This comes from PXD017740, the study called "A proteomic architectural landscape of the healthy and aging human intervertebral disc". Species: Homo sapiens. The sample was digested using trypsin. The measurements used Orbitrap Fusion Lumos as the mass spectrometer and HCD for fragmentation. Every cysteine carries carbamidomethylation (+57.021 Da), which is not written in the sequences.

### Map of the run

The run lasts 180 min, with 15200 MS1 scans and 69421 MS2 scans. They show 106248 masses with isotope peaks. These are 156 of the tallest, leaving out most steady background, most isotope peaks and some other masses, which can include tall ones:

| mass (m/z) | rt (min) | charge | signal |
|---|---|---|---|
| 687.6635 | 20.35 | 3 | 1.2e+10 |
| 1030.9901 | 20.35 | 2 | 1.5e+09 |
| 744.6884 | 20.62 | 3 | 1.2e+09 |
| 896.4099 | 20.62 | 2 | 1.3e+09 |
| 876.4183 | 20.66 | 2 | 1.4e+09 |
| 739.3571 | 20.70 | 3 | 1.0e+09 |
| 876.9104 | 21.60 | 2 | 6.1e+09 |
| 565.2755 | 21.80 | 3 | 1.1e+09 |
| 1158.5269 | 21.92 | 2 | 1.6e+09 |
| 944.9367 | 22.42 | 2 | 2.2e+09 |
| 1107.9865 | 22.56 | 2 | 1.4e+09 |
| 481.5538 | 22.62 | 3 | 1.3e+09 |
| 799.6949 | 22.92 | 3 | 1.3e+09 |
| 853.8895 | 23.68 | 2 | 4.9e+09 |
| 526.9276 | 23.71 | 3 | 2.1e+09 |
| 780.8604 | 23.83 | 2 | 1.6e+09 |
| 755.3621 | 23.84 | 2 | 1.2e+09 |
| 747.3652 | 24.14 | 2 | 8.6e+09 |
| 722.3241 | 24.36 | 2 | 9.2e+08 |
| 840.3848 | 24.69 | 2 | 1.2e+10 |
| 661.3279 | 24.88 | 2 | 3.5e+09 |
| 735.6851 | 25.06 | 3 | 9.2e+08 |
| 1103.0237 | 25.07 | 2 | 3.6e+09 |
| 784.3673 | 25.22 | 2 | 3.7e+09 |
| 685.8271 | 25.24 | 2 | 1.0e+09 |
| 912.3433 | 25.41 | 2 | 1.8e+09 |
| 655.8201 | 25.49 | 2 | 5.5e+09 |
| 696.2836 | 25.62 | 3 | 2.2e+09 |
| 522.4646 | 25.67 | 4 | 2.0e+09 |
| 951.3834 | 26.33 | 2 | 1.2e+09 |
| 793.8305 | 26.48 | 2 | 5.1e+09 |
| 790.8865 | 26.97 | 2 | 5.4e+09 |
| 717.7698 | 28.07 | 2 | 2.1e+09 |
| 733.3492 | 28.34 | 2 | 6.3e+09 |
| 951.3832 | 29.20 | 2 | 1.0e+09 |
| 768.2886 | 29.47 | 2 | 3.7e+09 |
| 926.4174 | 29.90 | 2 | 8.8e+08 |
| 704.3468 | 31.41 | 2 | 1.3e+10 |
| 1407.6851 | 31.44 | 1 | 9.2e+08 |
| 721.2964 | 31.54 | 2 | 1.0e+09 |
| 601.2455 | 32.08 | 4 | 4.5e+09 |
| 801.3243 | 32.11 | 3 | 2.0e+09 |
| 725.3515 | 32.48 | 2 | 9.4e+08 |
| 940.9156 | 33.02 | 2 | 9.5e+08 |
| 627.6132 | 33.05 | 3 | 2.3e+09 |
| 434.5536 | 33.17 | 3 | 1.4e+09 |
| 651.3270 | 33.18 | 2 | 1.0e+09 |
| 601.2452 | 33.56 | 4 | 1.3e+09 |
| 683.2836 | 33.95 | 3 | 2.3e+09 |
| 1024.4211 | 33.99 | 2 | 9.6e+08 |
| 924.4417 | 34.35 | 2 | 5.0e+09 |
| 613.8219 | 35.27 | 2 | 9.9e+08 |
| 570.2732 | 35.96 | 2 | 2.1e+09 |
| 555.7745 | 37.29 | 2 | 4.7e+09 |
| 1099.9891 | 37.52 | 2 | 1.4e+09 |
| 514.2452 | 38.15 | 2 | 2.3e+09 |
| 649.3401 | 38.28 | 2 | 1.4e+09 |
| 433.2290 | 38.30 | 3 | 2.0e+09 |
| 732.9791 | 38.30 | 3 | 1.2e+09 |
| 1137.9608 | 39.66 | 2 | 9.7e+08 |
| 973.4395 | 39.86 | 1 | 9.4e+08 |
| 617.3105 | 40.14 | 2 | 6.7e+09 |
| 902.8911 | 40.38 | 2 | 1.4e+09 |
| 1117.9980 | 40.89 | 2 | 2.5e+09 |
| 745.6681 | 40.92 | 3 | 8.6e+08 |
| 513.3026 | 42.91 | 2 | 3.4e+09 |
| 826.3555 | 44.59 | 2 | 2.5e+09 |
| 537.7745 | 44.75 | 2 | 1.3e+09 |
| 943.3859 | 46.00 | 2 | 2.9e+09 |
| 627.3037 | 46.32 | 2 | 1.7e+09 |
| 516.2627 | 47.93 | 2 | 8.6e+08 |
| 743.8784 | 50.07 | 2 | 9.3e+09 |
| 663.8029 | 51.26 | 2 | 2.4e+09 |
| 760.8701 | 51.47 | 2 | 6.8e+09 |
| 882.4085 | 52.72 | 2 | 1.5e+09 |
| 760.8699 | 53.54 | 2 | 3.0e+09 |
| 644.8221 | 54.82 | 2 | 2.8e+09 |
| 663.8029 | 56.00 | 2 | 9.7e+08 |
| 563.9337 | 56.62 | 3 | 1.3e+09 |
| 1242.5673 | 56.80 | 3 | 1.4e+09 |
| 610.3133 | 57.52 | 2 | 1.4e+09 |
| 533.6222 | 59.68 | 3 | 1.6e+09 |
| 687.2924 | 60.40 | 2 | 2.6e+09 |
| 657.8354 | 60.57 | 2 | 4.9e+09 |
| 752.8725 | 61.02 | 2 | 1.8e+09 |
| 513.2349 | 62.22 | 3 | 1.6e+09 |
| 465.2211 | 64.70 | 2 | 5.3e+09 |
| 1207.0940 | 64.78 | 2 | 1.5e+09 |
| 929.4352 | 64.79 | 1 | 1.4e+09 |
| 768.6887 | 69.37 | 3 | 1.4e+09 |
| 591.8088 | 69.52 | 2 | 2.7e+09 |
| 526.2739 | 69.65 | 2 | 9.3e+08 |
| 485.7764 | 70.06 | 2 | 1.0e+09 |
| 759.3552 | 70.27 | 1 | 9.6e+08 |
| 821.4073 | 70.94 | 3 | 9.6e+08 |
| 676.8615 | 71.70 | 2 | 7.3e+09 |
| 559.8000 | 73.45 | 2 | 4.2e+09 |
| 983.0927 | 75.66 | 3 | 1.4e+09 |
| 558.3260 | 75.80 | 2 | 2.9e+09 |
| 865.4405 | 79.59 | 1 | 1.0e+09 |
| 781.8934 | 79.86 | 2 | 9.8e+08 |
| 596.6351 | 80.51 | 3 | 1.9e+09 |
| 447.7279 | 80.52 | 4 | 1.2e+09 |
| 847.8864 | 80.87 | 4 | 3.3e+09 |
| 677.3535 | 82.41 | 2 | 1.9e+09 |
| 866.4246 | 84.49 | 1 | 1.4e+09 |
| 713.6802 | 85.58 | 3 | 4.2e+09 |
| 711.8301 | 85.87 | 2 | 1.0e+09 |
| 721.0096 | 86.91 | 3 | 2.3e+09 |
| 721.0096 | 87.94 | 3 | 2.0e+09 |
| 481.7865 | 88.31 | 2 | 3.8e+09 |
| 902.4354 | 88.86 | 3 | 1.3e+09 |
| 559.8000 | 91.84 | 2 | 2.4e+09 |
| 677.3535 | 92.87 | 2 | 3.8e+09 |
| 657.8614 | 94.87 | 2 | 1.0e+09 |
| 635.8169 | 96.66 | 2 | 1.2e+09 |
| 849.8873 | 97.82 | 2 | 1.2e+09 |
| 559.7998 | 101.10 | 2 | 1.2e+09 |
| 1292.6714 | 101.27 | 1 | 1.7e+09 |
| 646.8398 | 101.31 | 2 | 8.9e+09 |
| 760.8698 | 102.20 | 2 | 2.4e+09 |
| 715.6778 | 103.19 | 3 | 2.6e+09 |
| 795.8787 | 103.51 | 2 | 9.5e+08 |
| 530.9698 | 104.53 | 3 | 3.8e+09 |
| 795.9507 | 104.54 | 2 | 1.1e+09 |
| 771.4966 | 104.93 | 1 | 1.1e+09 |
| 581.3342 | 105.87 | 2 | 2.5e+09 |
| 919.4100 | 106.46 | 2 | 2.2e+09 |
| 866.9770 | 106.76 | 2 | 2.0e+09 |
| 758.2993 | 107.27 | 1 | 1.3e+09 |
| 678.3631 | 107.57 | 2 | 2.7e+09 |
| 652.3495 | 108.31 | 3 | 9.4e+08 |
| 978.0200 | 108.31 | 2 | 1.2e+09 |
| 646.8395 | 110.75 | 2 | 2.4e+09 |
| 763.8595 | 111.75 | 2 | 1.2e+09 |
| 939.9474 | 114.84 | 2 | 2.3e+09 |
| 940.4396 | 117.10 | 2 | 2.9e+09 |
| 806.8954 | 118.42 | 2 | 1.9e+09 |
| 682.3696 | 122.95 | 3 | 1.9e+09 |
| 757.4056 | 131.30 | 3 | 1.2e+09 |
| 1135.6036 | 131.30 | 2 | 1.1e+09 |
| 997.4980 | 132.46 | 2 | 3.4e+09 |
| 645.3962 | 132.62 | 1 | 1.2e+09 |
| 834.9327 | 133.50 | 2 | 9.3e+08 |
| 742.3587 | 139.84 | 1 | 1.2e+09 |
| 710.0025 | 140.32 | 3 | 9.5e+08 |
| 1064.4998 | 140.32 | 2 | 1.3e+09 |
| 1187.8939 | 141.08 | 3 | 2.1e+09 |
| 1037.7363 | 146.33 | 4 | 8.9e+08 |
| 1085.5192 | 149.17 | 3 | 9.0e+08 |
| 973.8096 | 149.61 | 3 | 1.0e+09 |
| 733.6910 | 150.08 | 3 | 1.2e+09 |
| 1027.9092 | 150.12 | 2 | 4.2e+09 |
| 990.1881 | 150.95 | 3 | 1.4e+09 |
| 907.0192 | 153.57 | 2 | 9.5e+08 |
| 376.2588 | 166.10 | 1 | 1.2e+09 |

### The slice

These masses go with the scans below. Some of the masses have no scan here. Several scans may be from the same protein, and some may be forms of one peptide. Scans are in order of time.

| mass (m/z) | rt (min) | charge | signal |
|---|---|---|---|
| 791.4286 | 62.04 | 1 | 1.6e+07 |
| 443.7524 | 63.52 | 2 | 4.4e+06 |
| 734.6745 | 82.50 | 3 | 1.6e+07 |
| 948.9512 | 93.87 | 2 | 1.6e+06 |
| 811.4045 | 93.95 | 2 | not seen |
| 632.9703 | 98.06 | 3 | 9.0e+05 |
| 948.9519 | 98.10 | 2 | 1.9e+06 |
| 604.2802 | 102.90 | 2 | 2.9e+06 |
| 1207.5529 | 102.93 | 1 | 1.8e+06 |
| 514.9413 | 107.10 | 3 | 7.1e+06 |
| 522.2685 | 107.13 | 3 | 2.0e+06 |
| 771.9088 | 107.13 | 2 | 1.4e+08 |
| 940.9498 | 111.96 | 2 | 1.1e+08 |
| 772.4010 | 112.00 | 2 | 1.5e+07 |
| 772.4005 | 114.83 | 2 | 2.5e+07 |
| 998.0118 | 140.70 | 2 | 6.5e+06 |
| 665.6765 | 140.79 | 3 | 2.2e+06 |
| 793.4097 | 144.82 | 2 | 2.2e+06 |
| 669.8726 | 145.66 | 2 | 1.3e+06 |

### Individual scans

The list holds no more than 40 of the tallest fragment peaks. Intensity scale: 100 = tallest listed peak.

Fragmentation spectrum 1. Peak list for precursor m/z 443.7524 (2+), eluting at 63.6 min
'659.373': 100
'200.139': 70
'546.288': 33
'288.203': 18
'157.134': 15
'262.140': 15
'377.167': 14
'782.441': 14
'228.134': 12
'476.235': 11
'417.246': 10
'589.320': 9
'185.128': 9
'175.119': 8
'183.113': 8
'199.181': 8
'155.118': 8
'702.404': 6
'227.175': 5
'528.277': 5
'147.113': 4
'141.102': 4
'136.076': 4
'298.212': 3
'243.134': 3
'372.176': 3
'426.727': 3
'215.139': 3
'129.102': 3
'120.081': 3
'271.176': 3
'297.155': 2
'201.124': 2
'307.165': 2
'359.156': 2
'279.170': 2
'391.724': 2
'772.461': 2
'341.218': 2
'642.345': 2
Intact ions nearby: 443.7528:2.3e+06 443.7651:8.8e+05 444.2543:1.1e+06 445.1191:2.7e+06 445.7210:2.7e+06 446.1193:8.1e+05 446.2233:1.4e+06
Fragment assignments: y1 = 175.119, y2 = 288.203, y3 = 417.246, y4 = 546.288, y5 = 659.373, y6 = 772.461, b2 = 228.134, b3 = 341.218, y2-NH3 = 271.176, y4-H2O = 528.277, y5-NH3 = 642.345, a2 = 200.139, int(II-CO) = 199.181, int(IE-CO) = 215.139, int(II) = 227.175, int(IE) = 243.134, int(IEE) = 372.176
Candidates, best first: {"NIIEELR": "almost certain"}
Protein: Sushi repeat-containing protein SRPX2 (SRPX2, O60687) (or a close relative)

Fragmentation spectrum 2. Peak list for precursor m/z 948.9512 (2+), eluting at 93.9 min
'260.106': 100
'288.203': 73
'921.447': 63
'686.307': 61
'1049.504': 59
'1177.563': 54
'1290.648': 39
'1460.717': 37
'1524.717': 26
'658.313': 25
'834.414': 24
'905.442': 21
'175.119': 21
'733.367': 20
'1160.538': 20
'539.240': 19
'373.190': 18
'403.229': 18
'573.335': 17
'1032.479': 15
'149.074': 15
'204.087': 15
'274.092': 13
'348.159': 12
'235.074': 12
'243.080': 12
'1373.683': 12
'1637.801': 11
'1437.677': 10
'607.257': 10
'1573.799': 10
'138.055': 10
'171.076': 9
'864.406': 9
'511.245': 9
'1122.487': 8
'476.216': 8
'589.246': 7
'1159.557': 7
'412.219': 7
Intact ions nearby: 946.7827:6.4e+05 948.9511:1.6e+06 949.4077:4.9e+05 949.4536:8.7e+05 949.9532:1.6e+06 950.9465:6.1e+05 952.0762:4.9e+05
Fragment assignments: y1 = 175.119, y2 = 288.203, y3 = 403.229, y5 = 573.335, y6 = 733.367, y7 = 834.414, y8 = 921.447, y9 = 1049.504, y10 = 1177.563, y11 = 1290.648, y12 = 1437.677, y13 = 1524.717, y14 = 1637.801, b2 = 260.106, b3 = 373.190, b5 = 607.257, y9-NH3 = 1032.479, y10-H2O = 1159.557, y10-NH3 = 1160.538, y12-CH4SO = 1373.683, y13-CH4SO = 1460.717, y14-CH4SO = 1573.799, b2-NH3 = 243.080, b5-H2O = 589.246, int(SM(ox)) = 235.074, int(ISM(ox)) = 348.159, int(QISM(ox)) = 476.216
Candidates, best first: {"MQISM(ox)LQQSTCGLDLR": "almost certain"}
Protein: Sushi repeat-containing protein SRPX2 (SRPX2, O60687)

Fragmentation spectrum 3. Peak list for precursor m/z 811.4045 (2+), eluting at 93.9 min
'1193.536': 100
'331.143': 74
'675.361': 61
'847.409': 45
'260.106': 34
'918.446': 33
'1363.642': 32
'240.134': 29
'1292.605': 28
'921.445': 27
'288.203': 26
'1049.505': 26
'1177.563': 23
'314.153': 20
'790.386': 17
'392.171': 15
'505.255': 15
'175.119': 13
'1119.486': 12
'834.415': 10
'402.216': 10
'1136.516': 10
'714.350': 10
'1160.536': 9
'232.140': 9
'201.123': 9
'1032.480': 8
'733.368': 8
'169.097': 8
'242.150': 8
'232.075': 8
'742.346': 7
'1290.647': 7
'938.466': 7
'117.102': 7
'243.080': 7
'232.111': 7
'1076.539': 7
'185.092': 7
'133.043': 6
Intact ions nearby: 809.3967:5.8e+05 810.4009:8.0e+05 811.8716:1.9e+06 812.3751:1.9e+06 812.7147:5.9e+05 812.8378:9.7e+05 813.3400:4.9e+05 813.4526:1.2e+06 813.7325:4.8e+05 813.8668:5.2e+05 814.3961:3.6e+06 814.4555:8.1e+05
Compared with scan 2, the neutral mass is about 275.09 Da lighter. The peaks in common include scan 2's y1, y2, y6, y7, y8, y9, y10 and y11.
Fragment assignments: y1 = 175.119, y2 = 288.203, y6 = 733.368, y7 = 834.415, y8 = 921.445, y9 = 1049.505, y10 = 1177.563, y11 = 1290.647, b2 = 201.123, y9-NH3 = 1032.480, y10-NH3 = 1160.536, b3-H2O = 314.153, int(CGL) = 331.143, C(cam) immonium = 133.043
Candidates, best first: {"ISMLQQSTCGLDLR": "almost certain"}
Protein: Sushi repeat-containing protein SRPX2 (SRPX2, O60687)

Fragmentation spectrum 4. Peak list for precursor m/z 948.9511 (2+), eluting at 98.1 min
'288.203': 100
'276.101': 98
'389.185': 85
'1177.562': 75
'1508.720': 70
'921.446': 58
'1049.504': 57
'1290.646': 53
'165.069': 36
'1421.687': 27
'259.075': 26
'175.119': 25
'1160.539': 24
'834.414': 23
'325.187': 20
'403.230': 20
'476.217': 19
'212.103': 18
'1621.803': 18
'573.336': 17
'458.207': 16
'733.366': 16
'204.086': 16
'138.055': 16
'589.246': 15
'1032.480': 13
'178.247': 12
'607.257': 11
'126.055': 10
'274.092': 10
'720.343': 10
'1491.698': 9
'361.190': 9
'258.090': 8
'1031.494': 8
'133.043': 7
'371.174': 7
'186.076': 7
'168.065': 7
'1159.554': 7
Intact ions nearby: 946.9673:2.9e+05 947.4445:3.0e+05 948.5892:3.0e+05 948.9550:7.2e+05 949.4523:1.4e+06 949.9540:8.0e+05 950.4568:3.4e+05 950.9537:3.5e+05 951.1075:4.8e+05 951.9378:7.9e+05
Same precursor as scan 2, but 4 min later. A modification may sit on another residue here, which would move the fragments between the two sites. The peaks in common include scan 2's y3, y5, y6, y7, y8, y9, y10 and y11.
Fragment assignments: y1 = 175.119, y2 = 288.203, y3 = 403.230, y5 = 573.336, y6 = 733.366, y7 = 834.414, y8 = 921.446, y9 = 1049.504, y10 = 1177.562, y11 = 1290.646, y12 = 1421.687, y13 = 1508.720, y14 = 1621.803, b2 = 276.101, b3 = 389.185, b4 = 476.217, b5 = 607.257, b6 = 720.343, y9-H2O = 1031.494, y9-NH3 = 1032.480, y10-H2O = 1159.554, y10-NH3 = 1160.539, y13-NH3 = 1491.698, b2-CH4SO = 212.103, b2-H2O = 258.090, b2-NH3 = 259.075, b3-CH4SO = 325.187, b3-H2O = 371.174, b4-H2O = 458.207, b5-H2O = 589.246, a3 = 361.190, C(cam) immonium = 133.043
Candidates, best first: {"M(ox)QISMLQQSTCGLDLR": "almost certain"}
Protein: Sushi repeat-containing protein SRPX2 (SRPX2, O60687)

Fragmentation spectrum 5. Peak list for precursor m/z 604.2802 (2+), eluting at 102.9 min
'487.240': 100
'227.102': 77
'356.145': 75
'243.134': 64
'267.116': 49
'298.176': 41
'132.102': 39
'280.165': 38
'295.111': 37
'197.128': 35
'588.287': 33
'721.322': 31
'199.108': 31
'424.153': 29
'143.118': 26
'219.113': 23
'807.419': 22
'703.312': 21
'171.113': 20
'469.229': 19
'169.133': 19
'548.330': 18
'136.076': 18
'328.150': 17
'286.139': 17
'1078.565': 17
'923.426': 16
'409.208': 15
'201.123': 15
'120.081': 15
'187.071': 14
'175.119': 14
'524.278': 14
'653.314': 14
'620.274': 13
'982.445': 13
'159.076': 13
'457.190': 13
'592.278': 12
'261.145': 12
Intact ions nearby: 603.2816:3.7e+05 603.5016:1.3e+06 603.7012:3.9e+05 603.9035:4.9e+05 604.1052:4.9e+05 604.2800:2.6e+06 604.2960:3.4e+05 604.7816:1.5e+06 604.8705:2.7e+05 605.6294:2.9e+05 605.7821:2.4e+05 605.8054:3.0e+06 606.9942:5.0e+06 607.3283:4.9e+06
Fragment assignments: y1 = 132.102, y2 = 261.145, y4 = 487.240, y5 = 588.287, b2 = 295.111, b3 = 424.153, b5 = 620.274, b6 = 721.322, y2-H2O = 243.134, y4-H2O = 469.229, b6-H2O = 703.312, a2 = 267.116, a5 = 592.278, int(PV-CO) = 169.133, int(TP-CO) = 171.113, int(PV) = 197.128, int(TP) = 199.108, int(VT) = 201.123, int(EP) = 227.102, int(PVT-H2O) = 280.165, int(PVT) = 298.176, int(TPE) = 328.150, int(PEE) = 356.145, int(TPEE) = 457.190, int(PVTPEE) = 653.314, Y immonium = 136.076
Candidates, best first: {"YMEPVTPEEI": "almost certain"}
Protein: Sushi repeat-containing protein SRPX2 (SRPX2, O60687)

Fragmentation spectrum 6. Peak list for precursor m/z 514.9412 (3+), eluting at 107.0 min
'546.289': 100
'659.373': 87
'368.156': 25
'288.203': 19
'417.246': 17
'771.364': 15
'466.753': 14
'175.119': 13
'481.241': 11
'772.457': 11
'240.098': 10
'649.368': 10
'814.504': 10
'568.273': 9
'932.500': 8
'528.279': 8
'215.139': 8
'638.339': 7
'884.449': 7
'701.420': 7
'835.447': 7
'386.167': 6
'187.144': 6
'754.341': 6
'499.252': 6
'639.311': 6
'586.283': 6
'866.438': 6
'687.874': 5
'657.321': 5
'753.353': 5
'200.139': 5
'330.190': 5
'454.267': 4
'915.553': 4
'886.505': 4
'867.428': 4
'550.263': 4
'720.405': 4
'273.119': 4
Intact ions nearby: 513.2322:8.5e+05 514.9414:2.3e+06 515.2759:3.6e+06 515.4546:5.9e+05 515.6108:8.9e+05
Relative to scan 1, the neutral mass is about 656.31 Da heavier. The peaks in common include scan 1's y1, y2, y3, y4, y5 and y6. Moved by the same mass: that scan's b2 to 884.449 (b8 here).
Fragment assignments: y1 = 175.119, y2 = 288.203, y3 = 417.246, y4 = 546.289, y5 = 659.373, y5 2+ = 330.190, y6 = 772.457, y7 = 886.505, b3 = 386.167, b4 = 499.252, b5 = 586.283, b6 = 657.321, b7 = 771.364, b8 = 884.449, y4-H2O = 528.279, b2-H2O = 240.098, b3-H2O = 368.156, b4-H2O = 481.241, b5-H2O = 568.273, b6-H2O = 639.311, b7-H2O = 753.353, b7-NH3 = 754.341, b8-H2O = 866.438, b8-NH3 = 867.428, int(SAN) = 273.119
Candidates, best first: {"EQQLSANIIEELR": "almost certain"}
Protein: Sushi repeat-containing protein SRPX2 (SRPX2, O60687)

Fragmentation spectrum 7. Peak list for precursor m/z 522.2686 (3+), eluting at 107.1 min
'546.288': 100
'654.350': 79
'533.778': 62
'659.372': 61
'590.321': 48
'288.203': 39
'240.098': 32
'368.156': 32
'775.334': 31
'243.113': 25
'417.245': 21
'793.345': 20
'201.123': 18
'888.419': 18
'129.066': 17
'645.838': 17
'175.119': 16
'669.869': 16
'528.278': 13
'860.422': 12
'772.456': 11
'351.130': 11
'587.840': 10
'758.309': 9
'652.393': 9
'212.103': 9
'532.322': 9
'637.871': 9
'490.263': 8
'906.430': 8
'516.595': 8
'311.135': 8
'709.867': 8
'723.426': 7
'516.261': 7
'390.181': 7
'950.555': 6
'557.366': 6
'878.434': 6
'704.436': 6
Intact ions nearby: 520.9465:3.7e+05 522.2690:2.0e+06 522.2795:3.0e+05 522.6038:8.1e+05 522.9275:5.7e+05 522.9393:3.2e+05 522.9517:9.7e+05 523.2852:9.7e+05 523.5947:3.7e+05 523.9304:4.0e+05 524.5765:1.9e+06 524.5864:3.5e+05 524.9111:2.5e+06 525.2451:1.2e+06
Fragment assignments: no ion series assigned
Candidates, best first: unknown

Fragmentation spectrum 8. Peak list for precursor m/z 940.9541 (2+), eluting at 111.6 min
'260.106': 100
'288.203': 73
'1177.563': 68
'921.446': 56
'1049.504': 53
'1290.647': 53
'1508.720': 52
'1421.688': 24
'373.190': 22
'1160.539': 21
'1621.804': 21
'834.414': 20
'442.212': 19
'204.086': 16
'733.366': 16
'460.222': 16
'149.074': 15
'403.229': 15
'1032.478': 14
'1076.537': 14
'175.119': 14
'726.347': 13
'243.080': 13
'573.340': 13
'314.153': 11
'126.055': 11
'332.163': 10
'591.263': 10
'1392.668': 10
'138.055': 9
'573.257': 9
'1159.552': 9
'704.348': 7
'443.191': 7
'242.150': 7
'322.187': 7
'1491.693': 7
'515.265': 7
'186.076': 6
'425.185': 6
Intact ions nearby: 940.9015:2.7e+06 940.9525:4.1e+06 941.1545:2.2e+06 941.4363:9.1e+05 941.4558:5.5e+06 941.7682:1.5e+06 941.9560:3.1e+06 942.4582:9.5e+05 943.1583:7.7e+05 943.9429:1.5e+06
Compared with scan 4, this peptide measures about 15.99 Da lighter. Recurring here: scan 4's y7, y8, y9, y10, y11, y12, y13 and y14. Shifted by that mass: that scan's b2 to 260.106, b3 to 373.190, b4 to 460.222, b5 to 591.263, b6 to 704.348.
Fragment assignments: y1 = 175.119, y2 = 288.203, y3 = 403.229, y5 = 573.340, y6 = 733.366, y7 = 834.414, y8 = 921.446, y9 = 1049.504, y10 = 1177.563, y11 = 1290.647, y12 = 1421.688, y13 = 1508.720, y14 = 1621.804, b2 = 260.106, b3 = 373.190, b4 = 460.222, b5 = 591.263, b6 = 704.348, y9-NH3 = 1032.478, y10-H2O = 1159.552, y10-NH3 = 1160.539, y13-NH3 = 1491.693, b2-NH3 = 243.080, b4-H2O = 442.212, b4-NH3 = 443.191, b5-H2O = 573.257, int(QI) = 242.150, int(ISM-H2O) = 314.153, int(ISM) = 332.163
Candidates, best first: {"MQISMLQQSTCGLDLR": "almost certain"}
Protein: Sushi repeat-containing protein SRPX2 (SRPX2, O60687)

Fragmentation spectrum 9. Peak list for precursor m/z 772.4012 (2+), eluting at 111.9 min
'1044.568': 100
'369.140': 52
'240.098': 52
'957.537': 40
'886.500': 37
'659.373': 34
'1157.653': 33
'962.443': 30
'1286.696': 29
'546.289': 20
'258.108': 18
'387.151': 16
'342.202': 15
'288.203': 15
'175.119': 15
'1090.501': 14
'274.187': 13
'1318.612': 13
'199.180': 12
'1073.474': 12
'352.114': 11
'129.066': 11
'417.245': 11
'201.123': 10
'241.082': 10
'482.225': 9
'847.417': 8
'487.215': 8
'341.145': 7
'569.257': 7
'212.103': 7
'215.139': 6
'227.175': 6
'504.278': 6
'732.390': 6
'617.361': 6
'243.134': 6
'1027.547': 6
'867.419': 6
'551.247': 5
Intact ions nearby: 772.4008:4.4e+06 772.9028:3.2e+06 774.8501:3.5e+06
Relative to scan 6, the neutral mass is about 0.99 Da heavier. Recurring here: scan 6's y1, y2, y3, y4, y5 and y7. Moved by the same mass: scan 6's b3 to 387.151.
Fragment assignments: y1 = 175.119, y2 = 288.203, y3 = 417.245, y4 = 546.289, y5 = 659.373, y7 = 886.500, y8 = 957.537, y9 = 1044.568, y10 = 1157.653, y11 = 1286.696, b2 = 258.108, b3 = 387.151, y9-NH3 = 1027.547, b2-H2O = 240.098, b2-NH3 = 241.082, b3-H2O = 369.140, b4-H2O = 482.225, b5-H2O = 569.257, b8-H2O = 867.419, int(II-CO) = 199.180, int(LS) = 201.123, int(Q(deam)L-CO) = 215.139, int(II) = 227.175, int(Q(deam)L) = 243.134
Candidates, best first: {"EQQ(deam)LSANIIEELR": "almost certain"}
Protein: Sushi repeat-containing protein SRPX2 (SRPX2, O60687)

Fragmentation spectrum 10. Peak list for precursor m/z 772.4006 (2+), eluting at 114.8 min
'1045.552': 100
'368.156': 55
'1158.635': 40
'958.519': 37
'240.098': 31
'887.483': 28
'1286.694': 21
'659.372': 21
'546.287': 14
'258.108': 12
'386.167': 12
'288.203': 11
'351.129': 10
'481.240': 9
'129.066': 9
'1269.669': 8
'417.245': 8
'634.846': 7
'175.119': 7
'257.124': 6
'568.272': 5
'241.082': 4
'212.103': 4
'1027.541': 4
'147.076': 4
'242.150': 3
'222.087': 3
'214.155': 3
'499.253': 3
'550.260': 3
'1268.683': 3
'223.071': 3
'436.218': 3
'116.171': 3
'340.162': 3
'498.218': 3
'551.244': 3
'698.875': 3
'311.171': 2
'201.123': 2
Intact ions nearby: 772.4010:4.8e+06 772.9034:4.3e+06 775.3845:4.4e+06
The same precursor as scan 9, but 3 min later. A modification may sit on another residue here, which would move the fragments between the two sites. Shared peaks include that scan's b2, y1, y2, y3, y4, y5 and y11.
Fragment assignments: y1 = 175.119, y2 = 288.203, y3 = 417.245, y4 = 546.287, y5 = 659.372, y7 = 887.483, y8 = 958.519, y9 = 1045.552, y10 = 1158.635, y11 = 1286.694, b2 = 258.108, b3 = 386.167, b4 = 499.253, y9-H2O = 1027.541, y11-H2O = 1268.683, y11-NH3 = 1269.669, y11-H2O 2+ = 634.846, y12-H2O 2+ = 698.875, b2-H2O = 240.098, b2-NH3 = 241.082, b3-H2O = 368.156, b4-H2O = 481.240, b5-H2O = 568.272, int(LS) = 201.123, int(QL-CO) = 214.155, int(QL) = 242.150, int(QQ) = 257.124
Candidates, best first: {"EQQLSAN(deam)IIEELR": "highly likely"}
Protein: Sushi repeat-containing protein SRPX2 (SRPX2, O60687)

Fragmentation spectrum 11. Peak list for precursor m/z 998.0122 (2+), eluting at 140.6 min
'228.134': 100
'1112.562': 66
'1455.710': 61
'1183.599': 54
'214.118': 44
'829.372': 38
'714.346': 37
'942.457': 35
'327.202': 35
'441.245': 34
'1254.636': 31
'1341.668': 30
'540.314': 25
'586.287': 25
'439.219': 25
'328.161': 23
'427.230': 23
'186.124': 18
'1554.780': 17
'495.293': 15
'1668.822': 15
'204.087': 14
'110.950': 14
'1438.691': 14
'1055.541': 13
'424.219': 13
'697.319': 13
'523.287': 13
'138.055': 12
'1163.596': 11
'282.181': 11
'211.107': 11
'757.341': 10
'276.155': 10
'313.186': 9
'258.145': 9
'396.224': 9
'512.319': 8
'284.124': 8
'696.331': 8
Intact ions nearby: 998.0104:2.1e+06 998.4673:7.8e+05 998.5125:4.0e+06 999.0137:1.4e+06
Fragment assignments: y2 = 276.155, y3 = 439.219, y4 = 586.287, y5 = 714.346, y6 = 829.372, y7 = 942.457, y8 = 1055.541, y9 = 1112.562, y10 = 1183.599, y11 = 1254.636, y12 = 1341.668, y13 = 1455.710, y14 = 1554.780, y15 = 1668.822, b2 = 228.134, b3 = 327.202, b4 = 441.245, b5 = 540.314, y2-H2O = 258.145, y5-H2O = 696.331, y5-NH3 = 697.319, y13-NH3 = 1438.691, b2-NH3 = 211.107, b4-NH3 = 424.219, b5-NH3 = 523.287, a5 = 512.319, int(NV-CO) = 186.124, int(NV) = 214.118, int(VNV) = 313.186, int(NVN) = 328.161, int(NVNV) = 427.230
Candidates, best first: {"INVNVNSAAGLLDQFYEK": "almost certain"}
Protein: Sushi repeat-containing protein SRPX2 (SRPX2, O60687)

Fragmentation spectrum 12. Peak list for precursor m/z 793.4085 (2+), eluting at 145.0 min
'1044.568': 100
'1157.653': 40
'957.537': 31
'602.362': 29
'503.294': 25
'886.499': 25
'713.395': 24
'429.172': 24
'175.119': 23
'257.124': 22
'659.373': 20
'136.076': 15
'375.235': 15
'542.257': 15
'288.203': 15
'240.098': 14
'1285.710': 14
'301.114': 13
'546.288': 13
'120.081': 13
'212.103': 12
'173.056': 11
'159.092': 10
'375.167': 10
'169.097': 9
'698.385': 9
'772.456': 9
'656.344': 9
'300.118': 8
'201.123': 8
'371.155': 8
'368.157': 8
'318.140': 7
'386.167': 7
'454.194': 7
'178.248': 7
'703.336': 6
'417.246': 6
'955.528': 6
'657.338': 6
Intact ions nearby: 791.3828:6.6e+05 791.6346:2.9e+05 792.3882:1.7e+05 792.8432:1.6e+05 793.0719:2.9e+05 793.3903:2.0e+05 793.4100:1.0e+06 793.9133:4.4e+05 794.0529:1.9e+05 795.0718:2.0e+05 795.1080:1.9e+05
Compared with scan 6, this peptide measures about 43.00 Da heavier. Recurring here: scan 6's y1, y2, y3, y4, y5, y6 and y7. Moved by the same mass: scan 6's b3 to 429.172, b4 to 542.257.
Fragment assignments: y1 = 175.119, y2 = 288.203, y3 = 417.246, y4 = 546.288, y5 = 659.373, y6 = 772.456, y7 = 886.499, y8 = 957.537, y9 = 1044.568, y10 = 1157.653, y11 = 1285.710, b1 = 173.056, b2 = 301.114, b3 = 429.172, b4 = 542.257, y12-H2O 2+ = 698.385, int(LS) = 201.123, int(QQ) = 257.124
Candidates, best first: {"(carb)-EQQLSANIIEELR": "highly likely"}
Protein: Sushi repeat-containing protein SRPX2 (SRPX2, O60687)

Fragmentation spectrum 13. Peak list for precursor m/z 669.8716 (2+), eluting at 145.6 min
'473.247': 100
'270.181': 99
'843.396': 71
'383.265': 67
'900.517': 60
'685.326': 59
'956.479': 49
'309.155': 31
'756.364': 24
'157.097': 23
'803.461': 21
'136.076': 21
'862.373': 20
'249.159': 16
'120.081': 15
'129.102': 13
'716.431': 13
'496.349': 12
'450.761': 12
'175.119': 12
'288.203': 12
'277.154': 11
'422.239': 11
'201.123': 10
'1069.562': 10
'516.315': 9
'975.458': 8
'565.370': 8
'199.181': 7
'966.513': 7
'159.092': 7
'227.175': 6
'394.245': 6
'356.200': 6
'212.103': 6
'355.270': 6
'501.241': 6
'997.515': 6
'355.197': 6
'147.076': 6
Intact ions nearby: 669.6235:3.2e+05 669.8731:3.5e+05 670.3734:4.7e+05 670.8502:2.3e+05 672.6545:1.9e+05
Fragment assignments: y1 = 175.119, y4 = 473.247, y6 = 685.326, y7 = 756.364, y8 = 843.396, y9 = 956.479, y10 = 1069.562, b1 = 157.097, b2 = 270.181, b3 = 383.265, b4 = 496.349, b5-H2O = 565.370, a1 = 129.102, a3 = 355.270, int(LI-CO) = 199.181, int(IS) = 201.123, int(LI) = 227.175
Candidates, best first: {"(carb)-LLIISAPDPSNR": "highly likely"}
Protein: Sushi repeat-containing protein SRPX2 (SRPX2, O60687)

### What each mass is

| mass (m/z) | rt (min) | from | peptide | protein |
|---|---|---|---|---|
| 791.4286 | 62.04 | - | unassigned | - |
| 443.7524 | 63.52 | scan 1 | NIIEELR | SRPX2 (or a close relative) |
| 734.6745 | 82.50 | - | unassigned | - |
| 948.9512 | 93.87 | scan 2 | MQISM(ox)LQQSTCGLDLR | SRPX2 |
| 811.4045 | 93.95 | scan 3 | ISMLQQSTCGLDLR | SRPX2 |
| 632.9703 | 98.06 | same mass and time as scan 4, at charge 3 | M(ox)QISMLQQSTCGLDLR | SRPX2 |
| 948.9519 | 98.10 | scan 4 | M(ox)QISMLQQSTCGLDLR | SRPX2 |
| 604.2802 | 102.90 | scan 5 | YMEPVTPEEI | SRPX2 |
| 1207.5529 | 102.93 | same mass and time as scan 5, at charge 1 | YMEPVTPEEI | SRPX2 |
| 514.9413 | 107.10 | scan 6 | EQQLSANIIEELR | SRPX2 |
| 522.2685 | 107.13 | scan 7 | unassigned | - |
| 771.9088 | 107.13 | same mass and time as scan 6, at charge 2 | EQQLSANIIEELR | SRPX2 |
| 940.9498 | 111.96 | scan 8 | MQISMLQQSTCGLDLR | SRPX2 |
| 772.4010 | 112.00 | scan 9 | EQQ(deam)LSANIIEELR | SRPX2 |
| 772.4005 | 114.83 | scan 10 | EQQLSAN(deam)IIEELR | SRPX2 |
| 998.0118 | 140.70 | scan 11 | INVNVNSAAGLLDQFYEK | SRPX2 |
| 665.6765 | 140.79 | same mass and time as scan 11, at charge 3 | INVNVNSAAGLLDQFYEK | SRPX2 |
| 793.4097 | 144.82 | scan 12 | (carb)-EQQLSANIIEELR | SRPX2 |
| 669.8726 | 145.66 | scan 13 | (carb)-LLIISAPDPSNR | SRPX2 |

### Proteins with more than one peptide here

- Scans 1, 2, 3, 4, 5, 6, 8, 9, 10, 11, 12 and 13: 7 peptides of Sushi repeat-containing protein SRPX2 (SRPX2, O60687). These scans cover residues 324-341, 344-355, 359-374, 394-406 and 431-440 of its 465 residues. 1 of the peptides could also come from a close relative.